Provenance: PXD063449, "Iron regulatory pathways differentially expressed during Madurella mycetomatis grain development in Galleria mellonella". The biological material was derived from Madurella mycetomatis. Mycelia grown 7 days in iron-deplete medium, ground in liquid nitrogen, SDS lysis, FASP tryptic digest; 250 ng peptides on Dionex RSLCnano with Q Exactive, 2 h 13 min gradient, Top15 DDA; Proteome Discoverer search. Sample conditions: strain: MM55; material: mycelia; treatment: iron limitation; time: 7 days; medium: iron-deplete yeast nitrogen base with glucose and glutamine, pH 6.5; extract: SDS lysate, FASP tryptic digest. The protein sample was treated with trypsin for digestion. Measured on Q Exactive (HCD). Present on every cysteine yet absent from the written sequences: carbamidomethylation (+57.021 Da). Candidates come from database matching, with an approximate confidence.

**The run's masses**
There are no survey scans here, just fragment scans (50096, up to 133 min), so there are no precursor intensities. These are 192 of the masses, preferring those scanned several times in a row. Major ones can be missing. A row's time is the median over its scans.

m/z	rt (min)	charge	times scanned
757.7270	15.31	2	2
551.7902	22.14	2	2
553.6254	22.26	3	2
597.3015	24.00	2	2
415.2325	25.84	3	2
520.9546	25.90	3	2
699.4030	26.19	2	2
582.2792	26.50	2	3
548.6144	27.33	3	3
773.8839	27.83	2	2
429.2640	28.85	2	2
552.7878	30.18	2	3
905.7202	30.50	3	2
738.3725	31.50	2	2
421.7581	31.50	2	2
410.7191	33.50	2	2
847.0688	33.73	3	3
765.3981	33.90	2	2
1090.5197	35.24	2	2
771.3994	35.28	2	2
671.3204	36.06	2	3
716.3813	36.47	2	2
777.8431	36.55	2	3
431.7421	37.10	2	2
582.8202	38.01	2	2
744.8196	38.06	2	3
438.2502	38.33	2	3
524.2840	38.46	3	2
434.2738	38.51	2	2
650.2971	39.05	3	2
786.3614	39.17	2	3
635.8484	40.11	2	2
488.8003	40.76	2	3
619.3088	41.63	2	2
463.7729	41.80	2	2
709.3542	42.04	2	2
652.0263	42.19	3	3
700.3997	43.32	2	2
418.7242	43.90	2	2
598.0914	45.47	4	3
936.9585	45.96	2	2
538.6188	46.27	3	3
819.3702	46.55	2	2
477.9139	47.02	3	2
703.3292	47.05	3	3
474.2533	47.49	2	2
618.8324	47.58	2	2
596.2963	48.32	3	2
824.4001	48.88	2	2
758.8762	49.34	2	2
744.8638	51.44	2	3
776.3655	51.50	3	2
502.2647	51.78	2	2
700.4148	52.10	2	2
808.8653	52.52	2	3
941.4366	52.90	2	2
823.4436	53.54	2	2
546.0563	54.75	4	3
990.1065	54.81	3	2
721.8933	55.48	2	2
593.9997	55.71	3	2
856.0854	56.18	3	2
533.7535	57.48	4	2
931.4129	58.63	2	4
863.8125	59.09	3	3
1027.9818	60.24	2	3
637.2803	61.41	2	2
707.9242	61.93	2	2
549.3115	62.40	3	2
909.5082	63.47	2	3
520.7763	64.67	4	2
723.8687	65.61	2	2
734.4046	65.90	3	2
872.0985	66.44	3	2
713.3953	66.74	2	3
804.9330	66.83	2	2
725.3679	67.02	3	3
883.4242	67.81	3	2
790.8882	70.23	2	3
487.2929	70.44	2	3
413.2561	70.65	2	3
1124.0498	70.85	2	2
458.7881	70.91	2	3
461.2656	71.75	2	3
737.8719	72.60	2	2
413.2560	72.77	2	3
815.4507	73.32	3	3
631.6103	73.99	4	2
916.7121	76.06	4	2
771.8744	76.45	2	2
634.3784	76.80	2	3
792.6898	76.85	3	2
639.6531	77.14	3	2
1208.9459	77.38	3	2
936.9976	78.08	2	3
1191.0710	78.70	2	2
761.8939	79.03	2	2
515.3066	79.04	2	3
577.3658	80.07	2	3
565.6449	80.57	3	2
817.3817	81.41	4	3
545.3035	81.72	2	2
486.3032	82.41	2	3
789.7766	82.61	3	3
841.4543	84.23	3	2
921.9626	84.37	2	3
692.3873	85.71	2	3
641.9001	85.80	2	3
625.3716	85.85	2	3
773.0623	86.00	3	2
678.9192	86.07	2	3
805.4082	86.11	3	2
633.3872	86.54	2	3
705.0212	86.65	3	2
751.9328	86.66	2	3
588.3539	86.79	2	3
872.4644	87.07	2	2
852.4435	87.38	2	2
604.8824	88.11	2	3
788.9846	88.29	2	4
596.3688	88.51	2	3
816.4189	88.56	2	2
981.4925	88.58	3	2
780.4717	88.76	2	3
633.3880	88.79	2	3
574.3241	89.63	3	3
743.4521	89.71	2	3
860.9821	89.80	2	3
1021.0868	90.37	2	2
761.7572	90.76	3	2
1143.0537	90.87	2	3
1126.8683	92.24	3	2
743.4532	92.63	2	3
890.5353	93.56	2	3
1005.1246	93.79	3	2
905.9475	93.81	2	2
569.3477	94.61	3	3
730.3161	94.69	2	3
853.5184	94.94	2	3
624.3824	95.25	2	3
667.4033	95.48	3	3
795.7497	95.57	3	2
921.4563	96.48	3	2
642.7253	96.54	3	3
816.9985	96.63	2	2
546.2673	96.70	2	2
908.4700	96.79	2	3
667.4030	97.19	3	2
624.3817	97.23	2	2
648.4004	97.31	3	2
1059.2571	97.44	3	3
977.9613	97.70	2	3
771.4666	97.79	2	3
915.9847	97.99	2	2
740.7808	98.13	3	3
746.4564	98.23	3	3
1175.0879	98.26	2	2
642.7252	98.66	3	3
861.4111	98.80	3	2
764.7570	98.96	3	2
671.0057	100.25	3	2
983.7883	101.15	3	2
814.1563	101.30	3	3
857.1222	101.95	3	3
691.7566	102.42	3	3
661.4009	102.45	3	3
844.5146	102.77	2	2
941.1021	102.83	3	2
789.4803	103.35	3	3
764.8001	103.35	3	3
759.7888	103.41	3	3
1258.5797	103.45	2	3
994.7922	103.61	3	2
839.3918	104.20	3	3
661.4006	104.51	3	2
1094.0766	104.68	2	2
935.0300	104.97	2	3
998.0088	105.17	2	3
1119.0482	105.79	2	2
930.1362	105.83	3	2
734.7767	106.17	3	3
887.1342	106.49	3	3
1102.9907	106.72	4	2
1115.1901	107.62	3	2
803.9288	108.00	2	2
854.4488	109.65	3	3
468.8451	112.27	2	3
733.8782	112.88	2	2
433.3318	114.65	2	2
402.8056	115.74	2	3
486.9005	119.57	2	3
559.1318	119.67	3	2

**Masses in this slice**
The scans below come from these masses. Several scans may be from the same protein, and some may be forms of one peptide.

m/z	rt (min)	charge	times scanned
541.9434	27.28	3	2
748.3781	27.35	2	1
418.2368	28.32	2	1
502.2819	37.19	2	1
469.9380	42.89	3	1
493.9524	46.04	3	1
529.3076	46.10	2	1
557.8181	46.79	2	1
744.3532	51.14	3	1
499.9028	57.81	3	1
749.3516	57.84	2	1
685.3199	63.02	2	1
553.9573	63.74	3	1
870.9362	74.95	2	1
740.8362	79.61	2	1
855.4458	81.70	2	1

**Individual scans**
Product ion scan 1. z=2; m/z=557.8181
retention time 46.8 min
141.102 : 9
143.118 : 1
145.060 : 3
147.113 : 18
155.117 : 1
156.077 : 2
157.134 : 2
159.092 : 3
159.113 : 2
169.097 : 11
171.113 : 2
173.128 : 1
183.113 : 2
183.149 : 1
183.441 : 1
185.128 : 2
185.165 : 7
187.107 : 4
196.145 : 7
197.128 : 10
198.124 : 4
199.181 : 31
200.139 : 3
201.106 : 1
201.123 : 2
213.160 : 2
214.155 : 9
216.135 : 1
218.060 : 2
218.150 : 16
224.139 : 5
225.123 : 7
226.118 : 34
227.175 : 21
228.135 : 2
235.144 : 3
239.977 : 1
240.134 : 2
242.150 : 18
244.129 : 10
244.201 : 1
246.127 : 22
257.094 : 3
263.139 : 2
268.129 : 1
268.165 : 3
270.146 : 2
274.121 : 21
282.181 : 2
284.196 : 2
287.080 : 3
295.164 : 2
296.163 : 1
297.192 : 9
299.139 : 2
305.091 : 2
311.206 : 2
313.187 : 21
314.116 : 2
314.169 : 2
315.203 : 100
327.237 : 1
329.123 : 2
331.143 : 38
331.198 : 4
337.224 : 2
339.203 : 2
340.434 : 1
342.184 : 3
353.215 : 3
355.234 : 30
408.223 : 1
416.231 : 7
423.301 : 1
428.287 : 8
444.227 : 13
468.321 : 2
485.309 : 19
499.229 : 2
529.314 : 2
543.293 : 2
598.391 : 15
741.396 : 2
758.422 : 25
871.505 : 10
First choice: GSVICIGLPAK (99%)
Source protein: alcohol dehydrogenase (MMYC01_200737, A0A175WGF1)
Annotation: 141.102 is internal PA-CO; 143.118 is internal IG-CO; 145.060 is b2; 147.113 is y1; 159.113 is internal SV-CO; 169.097 is internal PA; 171.113 is internal IG; 185.165 is internal VI-CO; 187.107 is internal SV; 200.139 is y2-H2O; 201.123 is y2-NH3; 213.160 is internal VI; 216.135 is a3; 218.150 is y2; 226.118 is b3-H2O; 244.129 is b3; 246.127 is internal IC-CO; 268.165 is internal GLP; 274.121 is internal IC; 282.181 is internal LPA; 284.196 is internal IGL; 297.192 is y3-H2O; 315.203 is y3; 331.143 is internal CIG; 339.203 is b4-H2O; 428.287 is y4; 444.227 is internal ICIG; 485.309 is y5; 499.229 is b5-H2O; 598.391 is y6; 741.396 is y7-NH3; 758.422 is y7; 871.505 is y8

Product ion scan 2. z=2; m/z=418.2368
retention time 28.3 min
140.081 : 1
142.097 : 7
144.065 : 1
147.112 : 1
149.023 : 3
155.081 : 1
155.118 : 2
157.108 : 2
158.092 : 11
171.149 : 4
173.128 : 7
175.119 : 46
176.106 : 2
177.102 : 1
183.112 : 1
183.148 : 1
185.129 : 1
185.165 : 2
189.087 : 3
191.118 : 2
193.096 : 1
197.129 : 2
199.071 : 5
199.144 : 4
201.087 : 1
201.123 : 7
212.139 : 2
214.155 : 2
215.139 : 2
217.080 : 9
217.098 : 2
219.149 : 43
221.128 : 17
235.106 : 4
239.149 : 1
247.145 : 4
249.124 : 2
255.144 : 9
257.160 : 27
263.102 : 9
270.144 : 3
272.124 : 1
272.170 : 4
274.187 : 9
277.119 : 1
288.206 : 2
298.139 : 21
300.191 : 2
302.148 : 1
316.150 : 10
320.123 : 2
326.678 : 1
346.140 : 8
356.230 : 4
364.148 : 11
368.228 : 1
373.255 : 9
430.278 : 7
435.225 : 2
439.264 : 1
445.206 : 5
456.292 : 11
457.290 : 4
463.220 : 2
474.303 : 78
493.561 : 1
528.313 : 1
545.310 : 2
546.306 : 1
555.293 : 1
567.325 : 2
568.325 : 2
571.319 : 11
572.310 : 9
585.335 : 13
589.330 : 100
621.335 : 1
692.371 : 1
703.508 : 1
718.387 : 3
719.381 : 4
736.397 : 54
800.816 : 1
First choice: VFDTVVR (99%)
Source protein: alcohol dehydrogenase (MMYC01_200737, A0A175WGF1)
Annotation: 157.108 is y1-H2O; 158.092 is y1-NH3; 171.149 is internal VV-CO; 173.128 is internal TV-CO; 175.119 is y1; 183.112 is internal TV-H2O; 189.087 is internal DT-CO; 199.071 is internal DT-H2O; 199.144 is internal VV; 201.123 is internal TV; 217.080 is internal DT; 219.149 is a2; 235.106 is internal FD-CO; 247.145 is b2; 257.160 is y2-NH3; 263.102 is internal FD; 274.187 is y2; 298.139 is internal DTV-H2O; 300.191 is internal TVV; 316.150 is internal DTV; 346.140 is internal FDT-H2O; 356.230 is y3-NH3; 364.148 is internal FDT; 373.255 is y3; 435.225 is a4; 445.206 is b4-H2O; 456.292 is y4-H2O; 463.220 is b4; 474.303 is y4; 571.319 is y5-H2O; 589.330 is y5; 718.387 is y6-H2O; 736.397 is y6

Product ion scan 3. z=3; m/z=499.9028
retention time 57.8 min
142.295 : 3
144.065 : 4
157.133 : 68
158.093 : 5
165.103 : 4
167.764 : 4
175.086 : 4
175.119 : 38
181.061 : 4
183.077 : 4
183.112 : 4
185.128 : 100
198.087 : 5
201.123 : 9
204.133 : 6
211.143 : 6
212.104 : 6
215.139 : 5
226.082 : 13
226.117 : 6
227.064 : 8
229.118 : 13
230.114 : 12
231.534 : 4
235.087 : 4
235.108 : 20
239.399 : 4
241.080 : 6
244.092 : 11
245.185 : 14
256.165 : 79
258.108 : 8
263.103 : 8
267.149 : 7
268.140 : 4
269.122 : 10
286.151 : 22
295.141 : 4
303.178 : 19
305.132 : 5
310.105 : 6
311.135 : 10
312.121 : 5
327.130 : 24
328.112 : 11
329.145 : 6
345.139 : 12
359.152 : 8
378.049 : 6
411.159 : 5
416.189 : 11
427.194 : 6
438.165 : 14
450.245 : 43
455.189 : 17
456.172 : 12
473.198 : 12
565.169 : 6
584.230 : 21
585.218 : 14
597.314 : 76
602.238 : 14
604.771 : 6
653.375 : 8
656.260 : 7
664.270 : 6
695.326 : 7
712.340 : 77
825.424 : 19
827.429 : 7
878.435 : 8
First choice: QDTQEALDFFQR (99%)
Source protein: alcohol dehydrogenase (MMYC01_200737, A0A175WGF1)
Annotation: 157.133 is internal AL-CO; 158.093 is y1-NH3; 175.119 is y1; 185.128 is internal AL; 201.123 is internal LD-CO; 212.104 is internal TQ-H2O; 226.082 is b2-H2O; 227.064 is b2-NH3; 229.118 is internal LD; 230.114 is internal TQ; 235.108 is internal DF-CO; 244.092 is b2; 258.108 is internal QE; 263.103 is internal DF; 267.149 is internal FF-CO; 286.151 is y2-NH3; 295.141 is internal FF; 303.178 is y2; 311.135 is internal QEA-H2O; 327.130 is b3-H2O; 328.112 is b3-NH3; 329.145 is internal QEA; 345.139 is b3; 450.245 is y3; 455.189 is b4-H2O; 456.172 is b4-NH3; 473.198 is b4; 584.230 is b5-H2O; 585.218 is b5-NH3; 597.314 is y4; 602.238 is b5; 712.340 is y5; 825.424 is y6

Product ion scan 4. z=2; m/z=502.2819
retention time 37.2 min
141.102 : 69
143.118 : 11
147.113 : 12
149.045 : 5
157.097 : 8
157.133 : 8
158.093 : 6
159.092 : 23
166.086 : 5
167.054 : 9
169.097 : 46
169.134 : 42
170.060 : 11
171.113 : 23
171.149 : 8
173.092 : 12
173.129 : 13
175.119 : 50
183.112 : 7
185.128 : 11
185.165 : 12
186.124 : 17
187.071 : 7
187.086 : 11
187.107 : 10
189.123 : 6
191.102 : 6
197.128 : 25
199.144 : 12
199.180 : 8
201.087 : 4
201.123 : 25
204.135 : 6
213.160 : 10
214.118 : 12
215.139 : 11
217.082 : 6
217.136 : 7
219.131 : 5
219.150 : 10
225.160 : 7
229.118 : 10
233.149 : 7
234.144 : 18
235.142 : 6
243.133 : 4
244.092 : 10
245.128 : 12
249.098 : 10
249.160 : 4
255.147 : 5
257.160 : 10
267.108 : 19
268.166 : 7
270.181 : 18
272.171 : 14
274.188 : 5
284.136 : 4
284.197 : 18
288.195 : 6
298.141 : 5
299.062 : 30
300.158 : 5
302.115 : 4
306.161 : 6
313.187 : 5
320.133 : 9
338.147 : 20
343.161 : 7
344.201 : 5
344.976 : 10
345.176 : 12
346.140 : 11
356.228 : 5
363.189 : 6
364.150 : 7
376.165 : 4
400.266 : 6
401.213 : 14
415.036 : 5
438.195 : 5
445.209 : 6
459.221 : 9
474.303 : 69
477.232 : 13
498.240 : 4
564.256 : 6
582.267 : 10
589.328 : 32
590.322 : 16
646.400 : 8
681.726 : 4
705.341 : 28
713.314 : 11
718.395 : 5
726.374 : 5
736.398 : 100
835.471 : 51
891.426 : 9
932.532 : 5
Against scan 2, the neutral mass is about 168.09 Da heavier. Recurring here: that scan's y1, y2, y4, y5 and y6.
First choice: APVFDTVVR (99%)
Source protein: alcohol dehydrogenase (MMYC01_200737, A0A175WGF1)
Annotation: 141.102 is a2; 158.093 is y1-NH3; 169.097 is b2; 175.119 is y1; 257.160 is y2-NH3; 268.166 is b3; 274.188 is y2; 346.140 is internal FDT-H2O; 356.228 is y3-NH3; 364.150 is internal FDT; 459.221 is internal PVFD; 474.303 is y4; 589.328 is y5; 718.395 is y6-H2O; 736.398 is y6; 835.471 is y7

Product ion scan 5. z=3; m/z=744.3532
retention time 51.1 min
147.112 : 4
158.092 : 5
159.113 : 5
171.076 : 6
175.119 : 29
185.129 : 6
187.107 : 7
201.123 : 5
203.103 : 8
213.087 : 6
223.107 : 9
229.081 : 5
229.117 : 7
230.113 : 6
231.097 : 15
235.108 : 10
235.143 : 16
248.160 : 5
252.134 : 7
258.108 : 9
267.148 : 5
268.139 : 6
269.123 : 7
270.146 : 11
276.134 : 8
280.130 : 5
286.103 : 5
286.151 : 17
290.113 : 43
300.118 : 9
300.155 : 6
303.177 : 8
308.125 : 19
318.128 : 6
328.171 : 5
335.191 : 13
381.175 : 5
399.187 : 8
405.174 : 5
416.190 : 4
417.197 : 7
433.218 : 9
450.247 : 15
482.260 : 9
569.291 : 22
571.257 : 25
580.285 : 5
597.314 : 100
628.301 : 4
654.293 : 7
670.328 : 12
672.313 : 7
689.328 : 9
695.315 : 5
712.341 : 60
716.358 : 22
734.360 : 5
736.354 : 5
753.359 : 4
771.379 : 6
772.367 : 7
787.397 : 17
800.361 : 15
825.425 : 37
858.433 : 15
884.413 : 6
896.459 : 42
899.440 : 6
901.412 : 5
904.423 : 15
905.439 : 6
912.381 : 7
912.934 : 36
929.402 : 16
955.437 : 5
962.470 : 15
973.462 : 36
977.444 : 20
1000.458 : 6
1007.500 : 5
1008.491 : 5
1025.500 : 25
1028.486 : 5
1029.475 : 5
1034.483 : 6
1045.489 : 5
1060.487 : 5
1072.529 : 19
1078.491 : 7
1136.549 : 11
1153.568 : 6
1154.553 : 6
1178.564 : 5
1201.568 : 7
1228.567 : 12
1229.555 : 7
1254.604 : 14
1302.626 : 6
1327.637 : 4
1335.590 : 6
Relative to scan 3, this peptide measures about 733.35 Da heavier. The peaks in common include that scan's y1, y2, y3, y4, y5 and y6. Moved by the same mass: scan 3's b2 to 977.444 (b9 here), b3 to 1078.491 (b10 here), b5 to 1335.590 (b12 here).
First choice: GSYVGNRQDTQEALDFFQR (99%)
Source protein: alcohol dehydrogenase (MMYC01_200737, A0A175WGF1)
Annotation: 158.092 is y1-NH3; 175.119 is y1; 185.129 is internal AL; 201.123 is internal LD-CO; 229.117 is internal LD; 230.113 is internal TQ; 258.108 is internal QE; 276.134 is internal FQ; 280.130 is a3; 286.151 is y2-NH3; 290.113 is b3-H2O; 300.155 is internal ALD; 303.177 is y2; 308.125 is b3; 328.171 is internal GNR; 433.218 is y3-NH3; 450.247 is y3; 580.285 is y4-NH3; 597.314 is y4; 695.315 is y5-NH3; 712.341 is y5; 734.360 is b7; 825.425 is y6; 884.413 is y14++; 896.459 is y7; 904.423 is y15-NH3++; 912.934 is y15++; 962.470 is y16++; 977.444 is b9; 1007.500 is y8-H2O; 1008.491 is y8-NH3; 1025.500 is y8; 1060.487 is b10-H2O; 1078.491 is b10; 1136.549 is y9-NH3; 1153.568 is y9; 1254.604 is y10; 1335.590 is b12
Probably co-isolated: VSTEVDAAFSFSTK (2+), giving 147.112 is y1; 187.107 is b2; 248.160 is y2; 335.191 is y3; 417.197 is b4; 482.260 is y4; 569.291 is y5; 716.358 is y6; 787.397 is y7; 858.433 is y8; 973.462 is y9; 1072.529 is y10; 1201.568 is y11; 1302.626 is y12

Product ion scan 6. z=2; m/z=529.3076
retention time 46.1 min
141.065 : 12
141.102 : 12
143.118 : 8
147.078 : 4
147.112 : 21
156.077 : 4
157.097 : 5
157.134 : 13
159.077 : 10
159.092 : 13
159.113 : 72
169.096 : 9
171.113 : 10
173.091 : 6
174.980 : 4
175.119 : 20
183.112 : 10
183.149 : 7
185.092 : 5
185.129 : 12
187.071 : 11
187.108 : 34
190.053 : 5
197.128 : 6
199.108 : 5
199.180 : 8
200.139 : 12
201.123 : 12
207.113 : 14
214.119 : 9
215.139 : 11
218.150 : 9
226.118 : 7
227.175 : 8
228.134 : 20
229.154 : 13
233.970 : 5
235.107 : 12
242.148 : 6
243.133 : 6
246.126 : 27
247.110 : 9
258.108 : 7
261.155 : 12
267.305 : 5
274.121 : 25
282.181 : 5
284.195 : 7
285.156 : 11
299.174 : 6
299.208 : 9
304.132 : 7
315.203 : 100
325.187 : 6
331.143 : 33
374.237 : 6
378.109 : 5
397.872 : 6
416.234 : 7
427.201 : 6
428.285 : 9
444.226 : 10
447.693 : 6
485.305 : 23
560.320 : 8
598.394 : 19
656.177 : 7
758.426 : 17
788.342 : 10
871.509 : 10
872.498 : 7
Against scan 1, the neutral mass is about 57.02 Da lighter. Recurring here: scan 1's y1, y2, y3, y4, y5, y6, y7 and y8. Shifted by that mass: scan 1's b3 to 187.108 (b2 here).
First choice: SVICIGLPAK (99%)
Source protein: alcohol dehydrogenase (MMYC01_200737, A0A175WGF1)
Annotation: 147.112 is y1; 159.113 is a2; 169.096 is b2-H2O; 187.108 is b2; 200.139 is y2-H2O; 201.123 is y2-NH3; 218.150 is y2; 282.181 is b3-H2O; 284.195 is internal IGL; 315.203 is y3; 331.143 is internal CIG; 428.285 is y4; 444.226 is internal ICIG; 485.305 is y5; 598.394 is y6; 758.426 is y7; 871.509 is y8

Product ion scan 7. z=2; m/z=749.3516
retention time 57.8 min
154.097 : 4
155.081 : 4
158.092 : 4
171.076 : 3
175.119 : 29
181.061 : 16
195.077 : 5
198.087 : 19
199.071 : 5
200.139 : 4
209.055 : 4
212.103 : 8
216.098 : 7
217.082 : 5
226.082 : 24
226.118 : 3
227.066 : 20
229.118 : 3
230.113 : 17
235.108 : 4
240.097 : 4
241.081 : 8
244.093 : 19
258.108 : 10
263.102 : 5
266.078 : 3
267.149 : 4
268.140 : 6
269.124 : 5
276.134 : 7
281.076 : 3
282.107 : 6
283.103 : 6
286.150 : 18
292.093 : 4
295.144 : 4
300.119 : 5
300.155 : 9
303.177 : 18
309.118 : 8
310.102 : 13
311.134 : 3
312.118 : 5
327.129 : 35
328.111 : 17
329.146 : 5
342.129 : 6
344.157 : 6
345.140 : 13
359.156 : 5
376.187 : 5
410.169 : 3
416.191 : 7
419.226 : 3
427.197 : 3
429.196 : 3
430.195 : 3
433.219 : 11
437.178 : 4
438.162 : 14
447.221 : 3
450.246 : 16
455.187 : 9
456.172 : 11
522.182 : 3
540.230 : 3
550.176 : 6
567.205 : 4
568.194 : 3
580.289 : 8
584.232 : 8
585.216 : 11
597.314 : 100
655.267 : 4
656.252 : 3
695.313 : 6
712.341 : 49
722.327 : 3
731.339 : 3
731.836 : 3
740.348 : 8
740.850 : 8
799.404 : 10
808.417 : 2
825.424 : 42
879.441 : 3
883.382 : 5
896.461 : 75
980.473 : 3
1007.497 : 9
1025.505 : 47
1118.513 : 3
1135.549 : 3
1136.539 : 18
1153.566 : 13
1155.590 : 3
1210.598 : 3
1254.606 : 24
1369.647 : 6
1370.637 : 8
Same neutral mass as scan 3, at another charge and at about the same time. Shared peaks include scan 3's b2, b3, y1, y2, y3, y4, y5 and y6.
First choice: QDTQEALDFFQR (99%)
Source protein: alcohol dehydrogenase (MMYC01_200737, A0A175WGF1)
Annotation: 158.092 is y1-NH3; 175.119 is y1; 199.071 is internal DT-H2O; 212.103 is internal TQ-H2O; 216.098 is a2; 217.082 is internal DT; 226.082 is b2-H2O; 227.066 is b2-NH3; 229.118 is internal LD; 230.113 is internal TQ; 235.108 is internal DF-CO; 240.097 is internal QE-H2O; 244.093 is b2; 258.108 is internal QE; 263.102 is internal DF; 267.149 is internal FF-CO; 276.134 is internal FQ; 286.150 is y2-NH3; 295.144 is internal FF; 300.155 is internal ALD; 303.177 is y2; 311.134 is internal QEA-H2O; 327.129 is b3-H2O; 328.111 is b3-NH3; 329.146 is internal QEA; 345.140 is b3; 359.156 is internal TQE; 376.187 is internal LDF; 410.169 is internal DFF; 429.196 is internal EALD; 430.195 is internal TQEA; 433.219 is y3-NH3; 447.221 is internal ALDF; 450.246 is y3; 455.187 is b4-H2O; 456.172 is b4-NH3; 580.289 is y4-NH3; 584.232 is b5-H2O; 585.216 is b5-NH3; 597.314 is y4; 655.267 is b6-H2O; 656.252 is b6-NH3; 695.313 is y5-NH3; 712.341 is y5; 740.348 is parent-H2O++; 740.850 is parent-H2O++ M+1; 825.424 is y6; 879.441 is y7-NH3; 883.382 is b8-H2O; 896.461 is y7; 1007.497 is y8-H2O; 1025.505 is y8; 1135.549 is y9-H2O; 1136.539 is y9-NH3; 1153.566 is y9; 1254.606 is y10; 1369.647 is y11

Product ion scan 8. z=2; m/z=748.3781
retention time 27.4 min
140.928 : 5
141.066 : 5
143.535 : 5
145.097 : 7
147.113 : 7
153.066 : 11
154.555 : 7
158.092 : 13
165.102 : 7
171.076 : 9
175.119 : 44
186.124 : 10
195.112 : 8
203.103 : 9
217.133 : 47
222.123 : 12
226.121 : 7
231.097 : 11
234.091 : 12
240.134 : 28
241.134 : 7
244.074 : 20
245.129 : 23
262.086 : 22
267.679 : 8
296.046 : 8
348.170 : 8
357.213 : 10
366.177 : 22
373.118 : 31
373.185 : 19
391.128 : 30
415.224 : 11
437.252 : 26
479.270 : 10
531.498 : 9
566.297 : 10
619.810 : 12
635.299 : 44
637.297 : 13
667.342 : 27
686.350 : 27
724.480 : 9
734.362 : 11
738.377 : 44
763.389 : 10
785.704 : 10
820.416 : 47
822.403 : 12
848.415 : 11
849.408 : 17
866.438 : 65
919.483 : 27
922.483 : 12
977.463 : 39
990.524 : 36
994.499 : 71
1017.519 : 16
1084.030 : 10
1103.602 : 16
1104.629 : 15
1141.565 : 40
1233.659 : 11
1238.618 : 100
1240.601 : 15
First choice: EKPFQQATEYVR (99%)
Source protein: alcohol dehydrogenase (MMYC01_200737, A0A175WGF1)
Annotation: 158.092 is y1-NH3; 175.119 is y1; 203.103 is internal TE-CO; 217.133 is internal PF-CO; 231.097 is internal TE; 240.134 is b2-H2O; 245.129 is internal PF; 373.185 is internal PFQ; 437.252 is y3; 566.297 is y4; 619.810 is y10++; 667.342 is y5; 738.377 is y6; 849.408 is y7-NH3; 866.438 is y7; 977.463 is y8-NH3; 994.499 is y8; 1141.565 is y9; 1238.618 is y10

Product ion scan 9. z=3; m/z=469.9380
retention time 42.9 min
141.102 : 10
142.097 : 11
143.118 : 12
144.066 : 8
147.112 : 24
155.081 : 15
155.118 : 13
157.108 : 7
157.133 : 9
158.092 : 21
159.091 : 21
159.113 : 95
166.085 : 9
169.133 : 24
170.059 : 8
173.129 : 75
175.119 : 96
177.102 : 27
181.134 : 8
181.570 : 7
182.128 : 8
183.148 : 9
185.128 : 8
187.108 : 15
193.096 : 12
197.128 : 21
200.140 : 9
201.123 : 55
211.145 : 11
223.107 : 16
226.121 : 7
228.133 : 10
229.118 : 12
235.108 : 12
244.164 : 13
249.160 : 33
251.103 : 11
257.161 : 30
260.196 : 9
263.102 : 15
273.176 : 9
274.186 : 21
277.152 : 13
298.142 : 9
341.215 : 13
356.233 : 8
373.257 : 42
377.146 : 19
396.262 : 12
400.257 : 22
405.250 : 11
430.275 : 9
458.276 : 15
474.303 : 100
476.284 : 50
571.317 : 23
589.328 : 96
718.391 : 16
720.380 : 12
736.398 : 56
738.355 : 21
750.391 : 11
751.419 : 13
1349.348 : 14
Compared with scan 4, the neutral mass is about 404.24 Da heavier. Recurring here: that scan's y1, y2, y4, y5 and y6.
First choice: YLKAPVFDTVVR (99%)
Source protein: alcohol dehydrogenase (MMYC01_200737, A0A175WGF1)
Annotation: 157.108 is y1-H2O; 158.092 is y1-NH3; 169.133 is internal PV-CO; 173.129 is internal TV-CO; 175.119 is y1; 197.128 is internal PV; 200.140 is internal KA; 201.123 is internal TV; 235.108 is internal FD-CO; 249.160 is a2; 257.161 is y2-NH3; 263.102 is internal FD; 274.186 is y2; 277.152 is b2; 356.233 is y3-NH3; 373.257 is y3; 396.262 is internal KAPV; 405.250 is b3; 458.276 is b4-H2O; 474.303 is y4; 476.284 is b4; 571.317 is y5-H2O; 589.328 is y5; 718.391 is y6-H2O; 736.398 is y6

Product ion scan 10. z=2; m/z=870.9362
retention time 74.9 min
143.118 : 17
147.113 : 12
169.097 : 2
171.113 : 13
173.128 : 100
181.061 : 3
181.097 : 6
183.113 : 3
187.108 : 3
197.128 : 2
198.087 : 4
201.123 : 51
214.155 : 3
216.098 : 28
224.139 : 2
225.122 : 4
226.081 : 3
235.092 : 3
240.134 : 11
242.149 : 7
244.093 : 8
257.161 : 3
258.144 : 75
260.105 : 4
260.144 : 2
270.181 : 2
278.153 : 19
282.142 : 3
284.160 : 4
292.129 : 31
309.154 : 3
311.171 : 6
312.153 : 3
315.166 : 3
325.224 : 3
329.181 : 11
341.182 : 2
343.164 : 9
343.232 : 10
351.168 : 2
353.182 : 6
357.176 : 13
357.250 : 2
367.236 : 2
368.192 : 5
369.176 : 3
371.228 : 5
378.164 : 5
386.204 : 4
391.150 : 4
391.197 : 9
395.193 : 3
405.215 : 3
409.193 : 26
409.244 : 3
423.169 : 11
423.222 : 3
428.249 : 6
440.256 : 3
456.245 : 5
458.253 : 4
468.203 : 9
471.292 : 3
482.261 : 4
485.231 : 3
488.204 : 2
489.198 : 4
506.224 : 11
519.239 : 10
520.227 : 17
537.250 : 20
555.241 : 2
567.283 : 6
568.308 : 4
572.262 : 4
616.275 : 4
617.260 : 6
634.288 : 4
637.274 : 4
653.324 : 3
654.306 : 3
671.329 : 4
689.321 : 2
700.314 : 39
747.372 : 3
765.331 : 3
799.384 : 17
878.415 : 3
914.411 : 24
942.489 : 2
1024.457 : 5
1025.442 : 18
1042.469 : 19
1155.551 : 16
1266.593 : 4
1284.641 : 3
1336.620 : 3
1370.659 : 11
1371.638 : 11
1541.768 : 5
First choice: TVGLSQLQDVYQMMK (99%)
Source protein: alcohol dehydrogenase (MMYC01_200737, A0A175WGF1)
Annotation: 143.118 is internal GL-CO; 147.113 is y1; 171.113 is internal GL; 173.128 is a2; 183.113 is b2-H2O; 198.087 is internal SQ-H2O; 201.123 is b2; 214.155 is internal QL-CO; 216.098 is internal SQ; 240.134 is b3-H2O; 242.149 is internal QL; 244.093 is internal QD; 258.144 is b3; 260.105 is internal QM; 260.144 is y2-H2O; 270.181 is internal VGL; 278.153 is y2; 292.129 is internal YQ; 311.171 is internal LSQ-H2O; 329.181 is internal LSQ; 343.164 is internal QDV; 343.232 is a4; 357.176 is internal LQD; 371.228 is b4; 378.164 is internal DVY; 386.204 is internal GLSQ; 391.197 is internal VYQ; 409.193 is y3; 423.169 is internal YQM; 456.245 is internal LQDV; 485.231 is internal QLQD; 506.224 is internal QDVY; 519.239 is y4-H2O; 520.227 is y4-NH3; 537.250 is y4; 568.308 is b6-H2O; 700.314 is y5; 799.384 is y6; 914.411 is y7; 942.489 is b9; 1024.457 is y8-H2O; 1025.442 is y8-NH3; 1042.469 is y8; 1155.551 is y9; 1266.593 is y10-NH3

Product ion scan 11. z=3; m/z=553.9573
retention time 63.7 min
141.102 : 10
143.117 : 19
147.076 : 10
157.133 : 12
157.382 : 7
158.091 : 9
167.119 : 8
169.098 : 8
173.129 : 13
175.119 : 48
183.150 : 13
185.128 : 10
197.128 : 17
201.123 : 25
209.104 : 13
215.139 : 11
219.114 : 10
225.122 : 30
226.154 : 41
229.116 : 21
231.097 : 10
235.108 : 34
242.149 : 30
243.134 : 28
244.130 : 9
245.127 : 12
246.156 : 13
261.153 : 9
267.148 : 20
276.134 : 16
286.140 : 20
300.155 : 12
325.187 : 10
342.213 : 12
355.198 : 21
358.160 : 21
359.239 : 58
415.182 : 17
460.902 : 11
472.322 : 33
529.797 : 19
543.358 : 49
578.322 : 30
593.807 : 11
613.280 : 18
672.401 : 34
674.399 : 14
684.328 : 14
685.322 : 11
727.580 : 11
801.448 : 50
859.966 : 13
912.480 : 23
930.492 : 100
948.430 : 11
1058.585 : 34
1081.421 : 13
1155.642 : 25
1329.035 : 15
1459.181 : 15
First choice: [+42.0106]-SIDFPKEEEAIIAR (99%)
Source protein: Isoleucine--tRNA ligase, cytoplasmic (MMYC01_202023, A0A175WCW8)
Annotation: 157.133 is internal AI-CO; 158.091 is y1-NH3; 175.119 is y1; 185.128 is internal AI; 201.123 is internal ID-CO; 215.139 is a2; 225.122 is b2-H2O; 226.154 is internal PK; 229.116 is internal ID; 243.134 is b2; 245.127 is internal FP; 246.156 is y2; 342.213 is y3-NH3; 355.198 is internal PKE; 358.160 is b3; 359.239 is y3; 472.322 is y4; 529.797 is y9++; 543.358 is y5; 578.322 is y10++; 613.280 is internal PKEEE; 672.401 is y6; 801.448 is y7; 912.480 is y8-H2O; 930.492 is y8; 1058.585 is y9; 1155.642 is y10

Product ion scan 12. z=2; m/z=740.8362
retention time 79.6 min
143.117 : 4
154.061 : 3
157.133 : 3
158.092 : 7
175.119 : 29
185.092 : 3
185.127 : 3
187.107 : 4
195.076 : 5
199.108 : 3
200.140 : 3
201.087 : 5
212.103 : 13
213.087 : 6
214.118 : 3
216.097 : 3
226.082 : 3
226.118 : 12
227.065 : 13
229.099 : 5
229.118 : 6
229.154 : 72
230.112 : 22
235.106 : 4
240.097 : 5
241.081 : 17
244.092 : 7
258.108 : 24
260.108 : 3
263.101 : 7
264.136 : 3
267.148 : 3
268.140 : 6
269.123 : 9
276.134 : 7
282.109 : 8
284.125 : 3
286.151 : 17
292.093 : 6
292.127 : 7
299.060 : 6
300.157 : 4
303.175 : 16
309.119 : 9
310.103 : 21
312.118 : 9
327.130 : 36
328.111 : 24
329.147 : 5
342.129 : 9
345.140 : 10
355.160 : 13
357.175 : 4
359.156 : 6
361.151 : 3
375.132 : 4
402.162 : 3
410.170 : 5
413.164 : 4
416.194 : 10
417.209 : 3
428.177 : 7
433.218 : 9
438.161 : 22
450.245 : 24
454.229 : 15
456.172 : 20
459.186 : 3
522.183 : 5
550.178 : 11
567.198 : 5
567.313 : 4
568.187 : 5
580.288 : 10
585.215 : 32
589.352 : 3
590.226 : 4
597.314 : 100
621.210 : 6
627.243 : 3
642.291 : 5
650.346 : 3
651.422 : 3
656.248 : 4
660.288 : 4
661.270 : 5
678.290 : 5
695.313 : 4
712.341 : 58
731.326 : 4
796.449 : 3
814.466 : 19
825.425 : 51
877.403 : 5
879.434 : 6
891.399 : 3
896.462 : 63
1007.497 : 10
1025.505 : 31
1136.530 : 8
Relative to scan 3, this peptide measures about 17.03 Da lighter. The peaks in common include that scan's y1, y2, y3, y4, y5 and y6. Moved by the same mass: scan 3's b2 to 227.065, b3 to 328.111, b4 to 456.172, b5 to 585.215.
First choice: [-17.0265]-QDTQEALDFFQR (99%)
Source protein: alcohol dehydrogenase (MMYC01_200737, A0A175WGF1)
Annotation: 157.133 is internal AL-CO; 158.092 is y1-NH3; 175.119 is y1; 185.127 is internal AL; 201.087 is internal EA; 212.103 is internal TQ-H2O; 227.065 is b2; 229.118 is internal LD; 230.112 is internal TQ; 235.106 is internal DF-CO; 240.097 is internal QE-H2O; 258.108 is internal QE; 263.101 is internal DF; 276.134 is internal FQ; 286.151 is y2-NH3; 300.157 is internal ALD; 303.175 is y2; 310.103 is b3-H2O; 327.130 is internal DTQ-H2O; 328.111 is b3; 329.147 is internal QEA; 345.140 is internal DTQ; 359.156 is internal TQE; 410.170 is internal DFF; 428.177 is a4; 433.218 is y3-NH3; 438.161 is b4-H2O; 450.245 is y3; 456.172 is b4; 567.198 is b5-H2O; 568.187 is b5-NH3; 580.288 is y4-NH3; 585.215 is b5; 597.314 is y4; 656.248 is b6; 695.313 is y5-NH3; 712.341 is y5; 825.425 is y6; 879.434 is y7-NH3; 896.462 is y7; 1007.497 is y8-H2O; 1025.505 is y8; 1136.530 is y9-NH3

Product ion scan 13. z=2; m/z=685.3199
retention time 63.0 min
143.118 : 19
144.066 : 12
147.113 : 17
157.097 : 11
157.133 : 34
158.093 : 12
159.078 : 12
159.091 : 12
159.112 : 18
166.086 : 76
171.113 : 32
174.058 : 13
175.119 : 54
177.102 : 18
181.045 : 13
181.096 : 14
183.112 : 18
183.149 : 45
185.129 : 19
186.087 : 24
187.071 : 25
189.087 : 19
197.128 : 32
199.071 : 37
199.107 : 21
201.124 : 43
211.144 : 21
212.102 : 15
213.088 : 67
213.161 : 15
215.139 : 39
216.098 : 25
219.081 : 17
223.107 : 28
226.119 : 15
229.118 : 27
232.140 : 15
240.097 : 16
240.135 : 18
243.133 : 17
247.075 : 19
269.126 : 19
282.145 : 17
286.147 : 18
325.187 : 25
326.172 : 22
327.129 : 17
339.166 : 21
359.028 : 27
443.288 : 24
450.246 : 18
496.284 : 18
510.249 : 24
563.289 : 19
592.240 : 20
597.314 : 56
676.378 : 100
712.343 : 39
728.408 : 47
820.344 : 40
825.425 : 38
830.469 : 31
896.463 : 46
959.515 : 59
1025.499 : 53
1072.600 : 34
Against scan 3, this peptide measures about 128.06 Da lighter. Recurring here: that scan's y1, y3, y4, y5 and y6.
First choice: DTQEALDFFQR (99%)
Source protein: alcohol dehydrogenase (MMYC01_200737, A0A175WGF1)
Annotation: 158.093 is y1-NH3; 175.119 is y1; 189.087 is a2; 199.071 is b2-H2O; 327.129 is b3-H2O; 450.246 is y3; 597.314 is y4; 712.343 is y5; 825.425 is y6; 896.463 is y7; 1025.499 is y8

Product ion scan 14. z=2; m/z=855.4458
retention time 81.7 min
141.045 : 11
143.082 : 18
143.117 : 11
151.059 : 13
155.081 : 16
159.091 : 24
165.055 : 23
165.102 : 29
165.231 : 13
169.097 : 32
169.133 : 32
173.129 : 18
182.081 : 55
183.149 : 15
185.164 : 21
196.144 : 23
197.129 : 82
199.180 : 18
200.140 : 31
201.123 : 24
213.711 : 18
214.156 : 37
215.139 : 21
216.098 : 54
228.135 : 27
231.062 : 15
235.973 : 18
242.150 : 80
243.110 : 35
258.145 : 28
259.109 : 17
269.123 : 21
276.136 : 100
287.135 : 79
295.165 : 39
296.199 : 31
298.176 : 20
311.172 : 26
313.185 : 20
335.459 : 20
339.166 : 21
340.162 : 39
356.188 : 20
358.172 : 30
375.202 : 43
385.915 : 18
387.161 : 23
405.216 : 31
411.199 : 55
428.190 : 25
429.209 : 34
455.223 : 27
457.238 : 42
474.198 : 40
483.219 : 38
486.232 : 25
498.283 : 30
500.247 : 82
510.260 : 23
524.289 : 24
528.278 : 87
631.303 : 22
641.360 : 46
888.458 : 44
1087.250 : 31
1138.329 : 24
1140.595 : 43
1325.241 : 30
First choice: not identified

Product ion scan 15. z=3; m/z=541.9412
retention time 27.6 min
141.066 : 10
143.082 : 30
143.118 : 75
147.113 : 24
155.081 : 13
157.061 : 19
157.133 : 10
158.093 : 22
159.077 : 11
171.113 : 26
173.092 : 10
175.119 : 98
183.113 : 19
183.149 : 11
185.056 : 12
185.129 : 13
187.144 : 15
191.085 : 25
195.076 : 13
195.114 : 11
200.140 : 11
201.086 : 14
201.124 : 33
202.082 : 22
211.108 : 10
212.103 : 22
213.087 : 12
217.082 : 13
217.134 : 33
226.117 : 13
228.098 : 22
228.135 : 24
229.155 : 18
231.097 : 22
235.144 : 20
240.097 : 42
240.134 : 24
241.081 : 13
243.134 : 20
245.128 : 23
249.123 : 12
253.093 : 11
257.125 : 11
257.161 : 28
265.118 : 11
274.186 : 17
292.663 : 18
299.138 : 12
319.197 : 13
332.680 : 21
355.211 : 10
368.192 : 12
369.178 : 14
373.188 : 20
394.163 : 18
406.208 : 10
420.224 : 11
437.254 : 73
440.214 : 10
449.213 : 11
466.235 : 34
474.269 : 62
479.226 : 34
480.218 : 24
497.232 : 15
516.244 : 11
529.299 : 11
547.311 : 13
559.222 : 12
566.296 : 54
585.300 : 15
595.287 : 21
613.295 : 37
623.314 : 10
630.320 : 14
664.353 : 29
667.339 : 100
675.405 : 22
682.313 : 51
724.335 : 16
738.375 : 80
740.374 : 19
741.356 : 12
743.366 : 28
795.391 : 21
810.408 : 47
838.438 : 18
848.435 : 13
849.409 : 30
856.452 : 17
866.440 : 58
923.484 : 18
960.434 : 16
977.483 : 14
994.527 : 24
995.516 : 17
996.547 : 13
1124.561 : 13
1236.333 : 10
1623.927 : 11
Relative to scan 8, this peptide measures about 128.06 Da heavier. Recurring here: that scan's y1, y3, y4, y5, y6 and y7.
First choice: QEKPFQQATEYVR (99%)
Source protein: alcohol dehydrogenase (MMYC01_200737, A0A175WGF1)
Annotation: 158.093 is y1-NH3; 175.119 is y1; 240.097 is b2-H2O; 241.081 is b2-NH3; 257.161 is y2-NH3; 274.186 is y2; 368.192 is b3-H2O; 369.178 is b3-NH3; 373.188 is internal PFQ; 394.163 is internal TEY; 420.224 is y3-NH3; 437.254 is y3; 466.235 is b4-NH3; 566.296 is y4; 613.295 is b5-NH3; 630.320 is b5; 667.339 is y5; 738.375 is y6; 740.374 is b6-H2O; 741.356 is b6-NH3; 848.435 is y7-H2O; 849.409 is y7-NH3; 866.440 is y7; 977.483 is y8-NH3

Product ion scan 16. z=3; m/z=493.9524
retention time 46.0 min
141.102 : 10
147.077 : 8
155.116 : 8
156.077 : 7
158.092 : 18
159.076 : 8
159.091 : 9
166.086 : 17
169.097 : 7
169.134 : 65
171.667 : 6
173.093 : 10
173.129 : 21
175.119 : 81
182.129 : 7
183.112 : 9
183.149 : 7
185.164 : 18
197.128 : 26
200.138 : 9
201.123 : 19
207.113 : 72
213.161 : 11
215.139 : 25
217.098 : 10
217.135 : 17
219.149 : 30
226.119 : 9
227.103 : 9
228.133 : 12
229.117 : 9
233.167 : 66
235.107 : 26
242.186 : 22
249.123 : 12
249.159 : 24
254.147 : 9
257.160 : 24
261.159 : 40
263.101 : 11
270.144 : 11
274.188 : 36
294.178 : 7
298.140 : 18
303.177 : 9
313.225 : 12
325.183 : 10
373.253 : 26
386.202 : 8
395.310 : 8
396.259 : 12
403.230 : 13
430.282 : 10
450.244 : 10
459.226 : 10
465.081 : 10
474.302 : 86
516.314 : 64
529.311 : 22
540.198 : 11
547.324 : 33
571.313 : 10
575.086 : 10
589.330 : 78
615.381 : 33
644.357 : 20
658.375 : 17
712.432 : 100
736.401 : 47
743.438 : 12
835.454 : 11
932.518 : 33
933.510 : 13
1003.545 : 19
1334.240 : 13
First choice: AYLKAPVFDTVVR at M+1 (99%)
Source protein: alcohol dehydrogenase (MMYC01_200737, A0A175WGF1)
Annotation: 141.102 is internal AP-CO; 158.092 is y1-NH3; 169.097 is internal AP; 169.134 is internal PV-CO; 173.129 is internal TV-CO; 175.119 is y1; 183.112 is internal TV-H2O; 197.128 is internal PV; 200.138 is internal KA; 201.123 is internal TV; 207.113 is a2; 217.098 is b2-H2O; 235.107 is b2; 242.186 is internal LK; 257.160 is y2-NH3; 263.101 is internal FD; 274.188 is y2; 313.225 is internal LKA; 373.253 is y3; 396.259 is internal KAPV; 459.226 is internal PVFD; 474.302 is y4; 529.311 is b5-H2O; 547.324 is b5; 571.313 is y5-H2O; 589.330 is y5; 644.357 is b12-NH3++; 736.401 is y6; 743.438 is b7; 835.454 is y7; 932.518 is y8; 1003.545 is y9

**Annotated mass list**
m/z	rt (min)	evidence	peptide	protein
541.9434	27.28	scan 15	QEKPFQQATEYVR	alcohol dehydrogenase (A0A175WGF1)
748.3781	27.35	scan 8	EKPFQQATEYVR	alcohol dehydrogenase (A0A175WGF1)
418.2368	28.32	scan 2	VFDTVVR	alcohol dehydrogenase (A0A175WGF1)
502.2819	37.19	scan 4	APVFDTVVR	alcohol dehydrogenase (A0A175WGF1)
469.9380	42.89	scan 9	YLKAPVFDTVVR	alcohol dehydrogenase (A0A175WGF1)
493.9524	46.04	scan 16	AYLKAPVFDTVVR at M+1	alcohol dehydrogenase (A0A175WGF1)
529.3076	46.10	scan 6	SVICIGLPAK	alcohol dehydrogenase (A0A175WGF1)
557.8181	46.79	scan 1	GSVICIGLPAK	alcohol dehydrogenase (A0A175WGF1)
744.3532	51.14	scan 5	GSYVGNRQDTQEALDFFQR	alcohol dehydrogenase (A0A175WGF1)
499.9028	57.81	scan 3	QDTQEALDFFQR	alcohol dehydrogenase (A0A175WGF1)
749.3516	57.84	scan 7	QDTQEALDFFQR	alcohol dehydrogenase (A0A175WGF1)
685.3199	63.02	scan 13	DTQEALDFFQR	alcohol dehydrogenase (A0A175WGF1)
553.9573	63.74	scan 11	[+42.0106]-SIDFPKEEEAIIAR	Isoleucine--tRNA ligase, cytoplasmic (A0A175WCW8)
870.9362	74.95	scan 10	TVGLSQLQDVYQMMK	alcohol dehydrogenase (A0A175WGF1)
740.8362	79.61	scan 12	[-17.0265]-QDTQEALDFFQR	alcohol dehydrogenase (A0A175WGF1)
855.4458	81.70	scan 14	unlabelled	-

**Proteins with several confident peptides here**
- Scans 1, 2, 3, 4, 5, 6, 7, 8, 9, 10, 12, 13, 15 and 16: 12 peptides of alcohol dehydrogenase (MMYC01_200737, A0A175WGF1). These scans cover residues 254-266, 269-292, 298-316 and 325-339 of its 353 residues.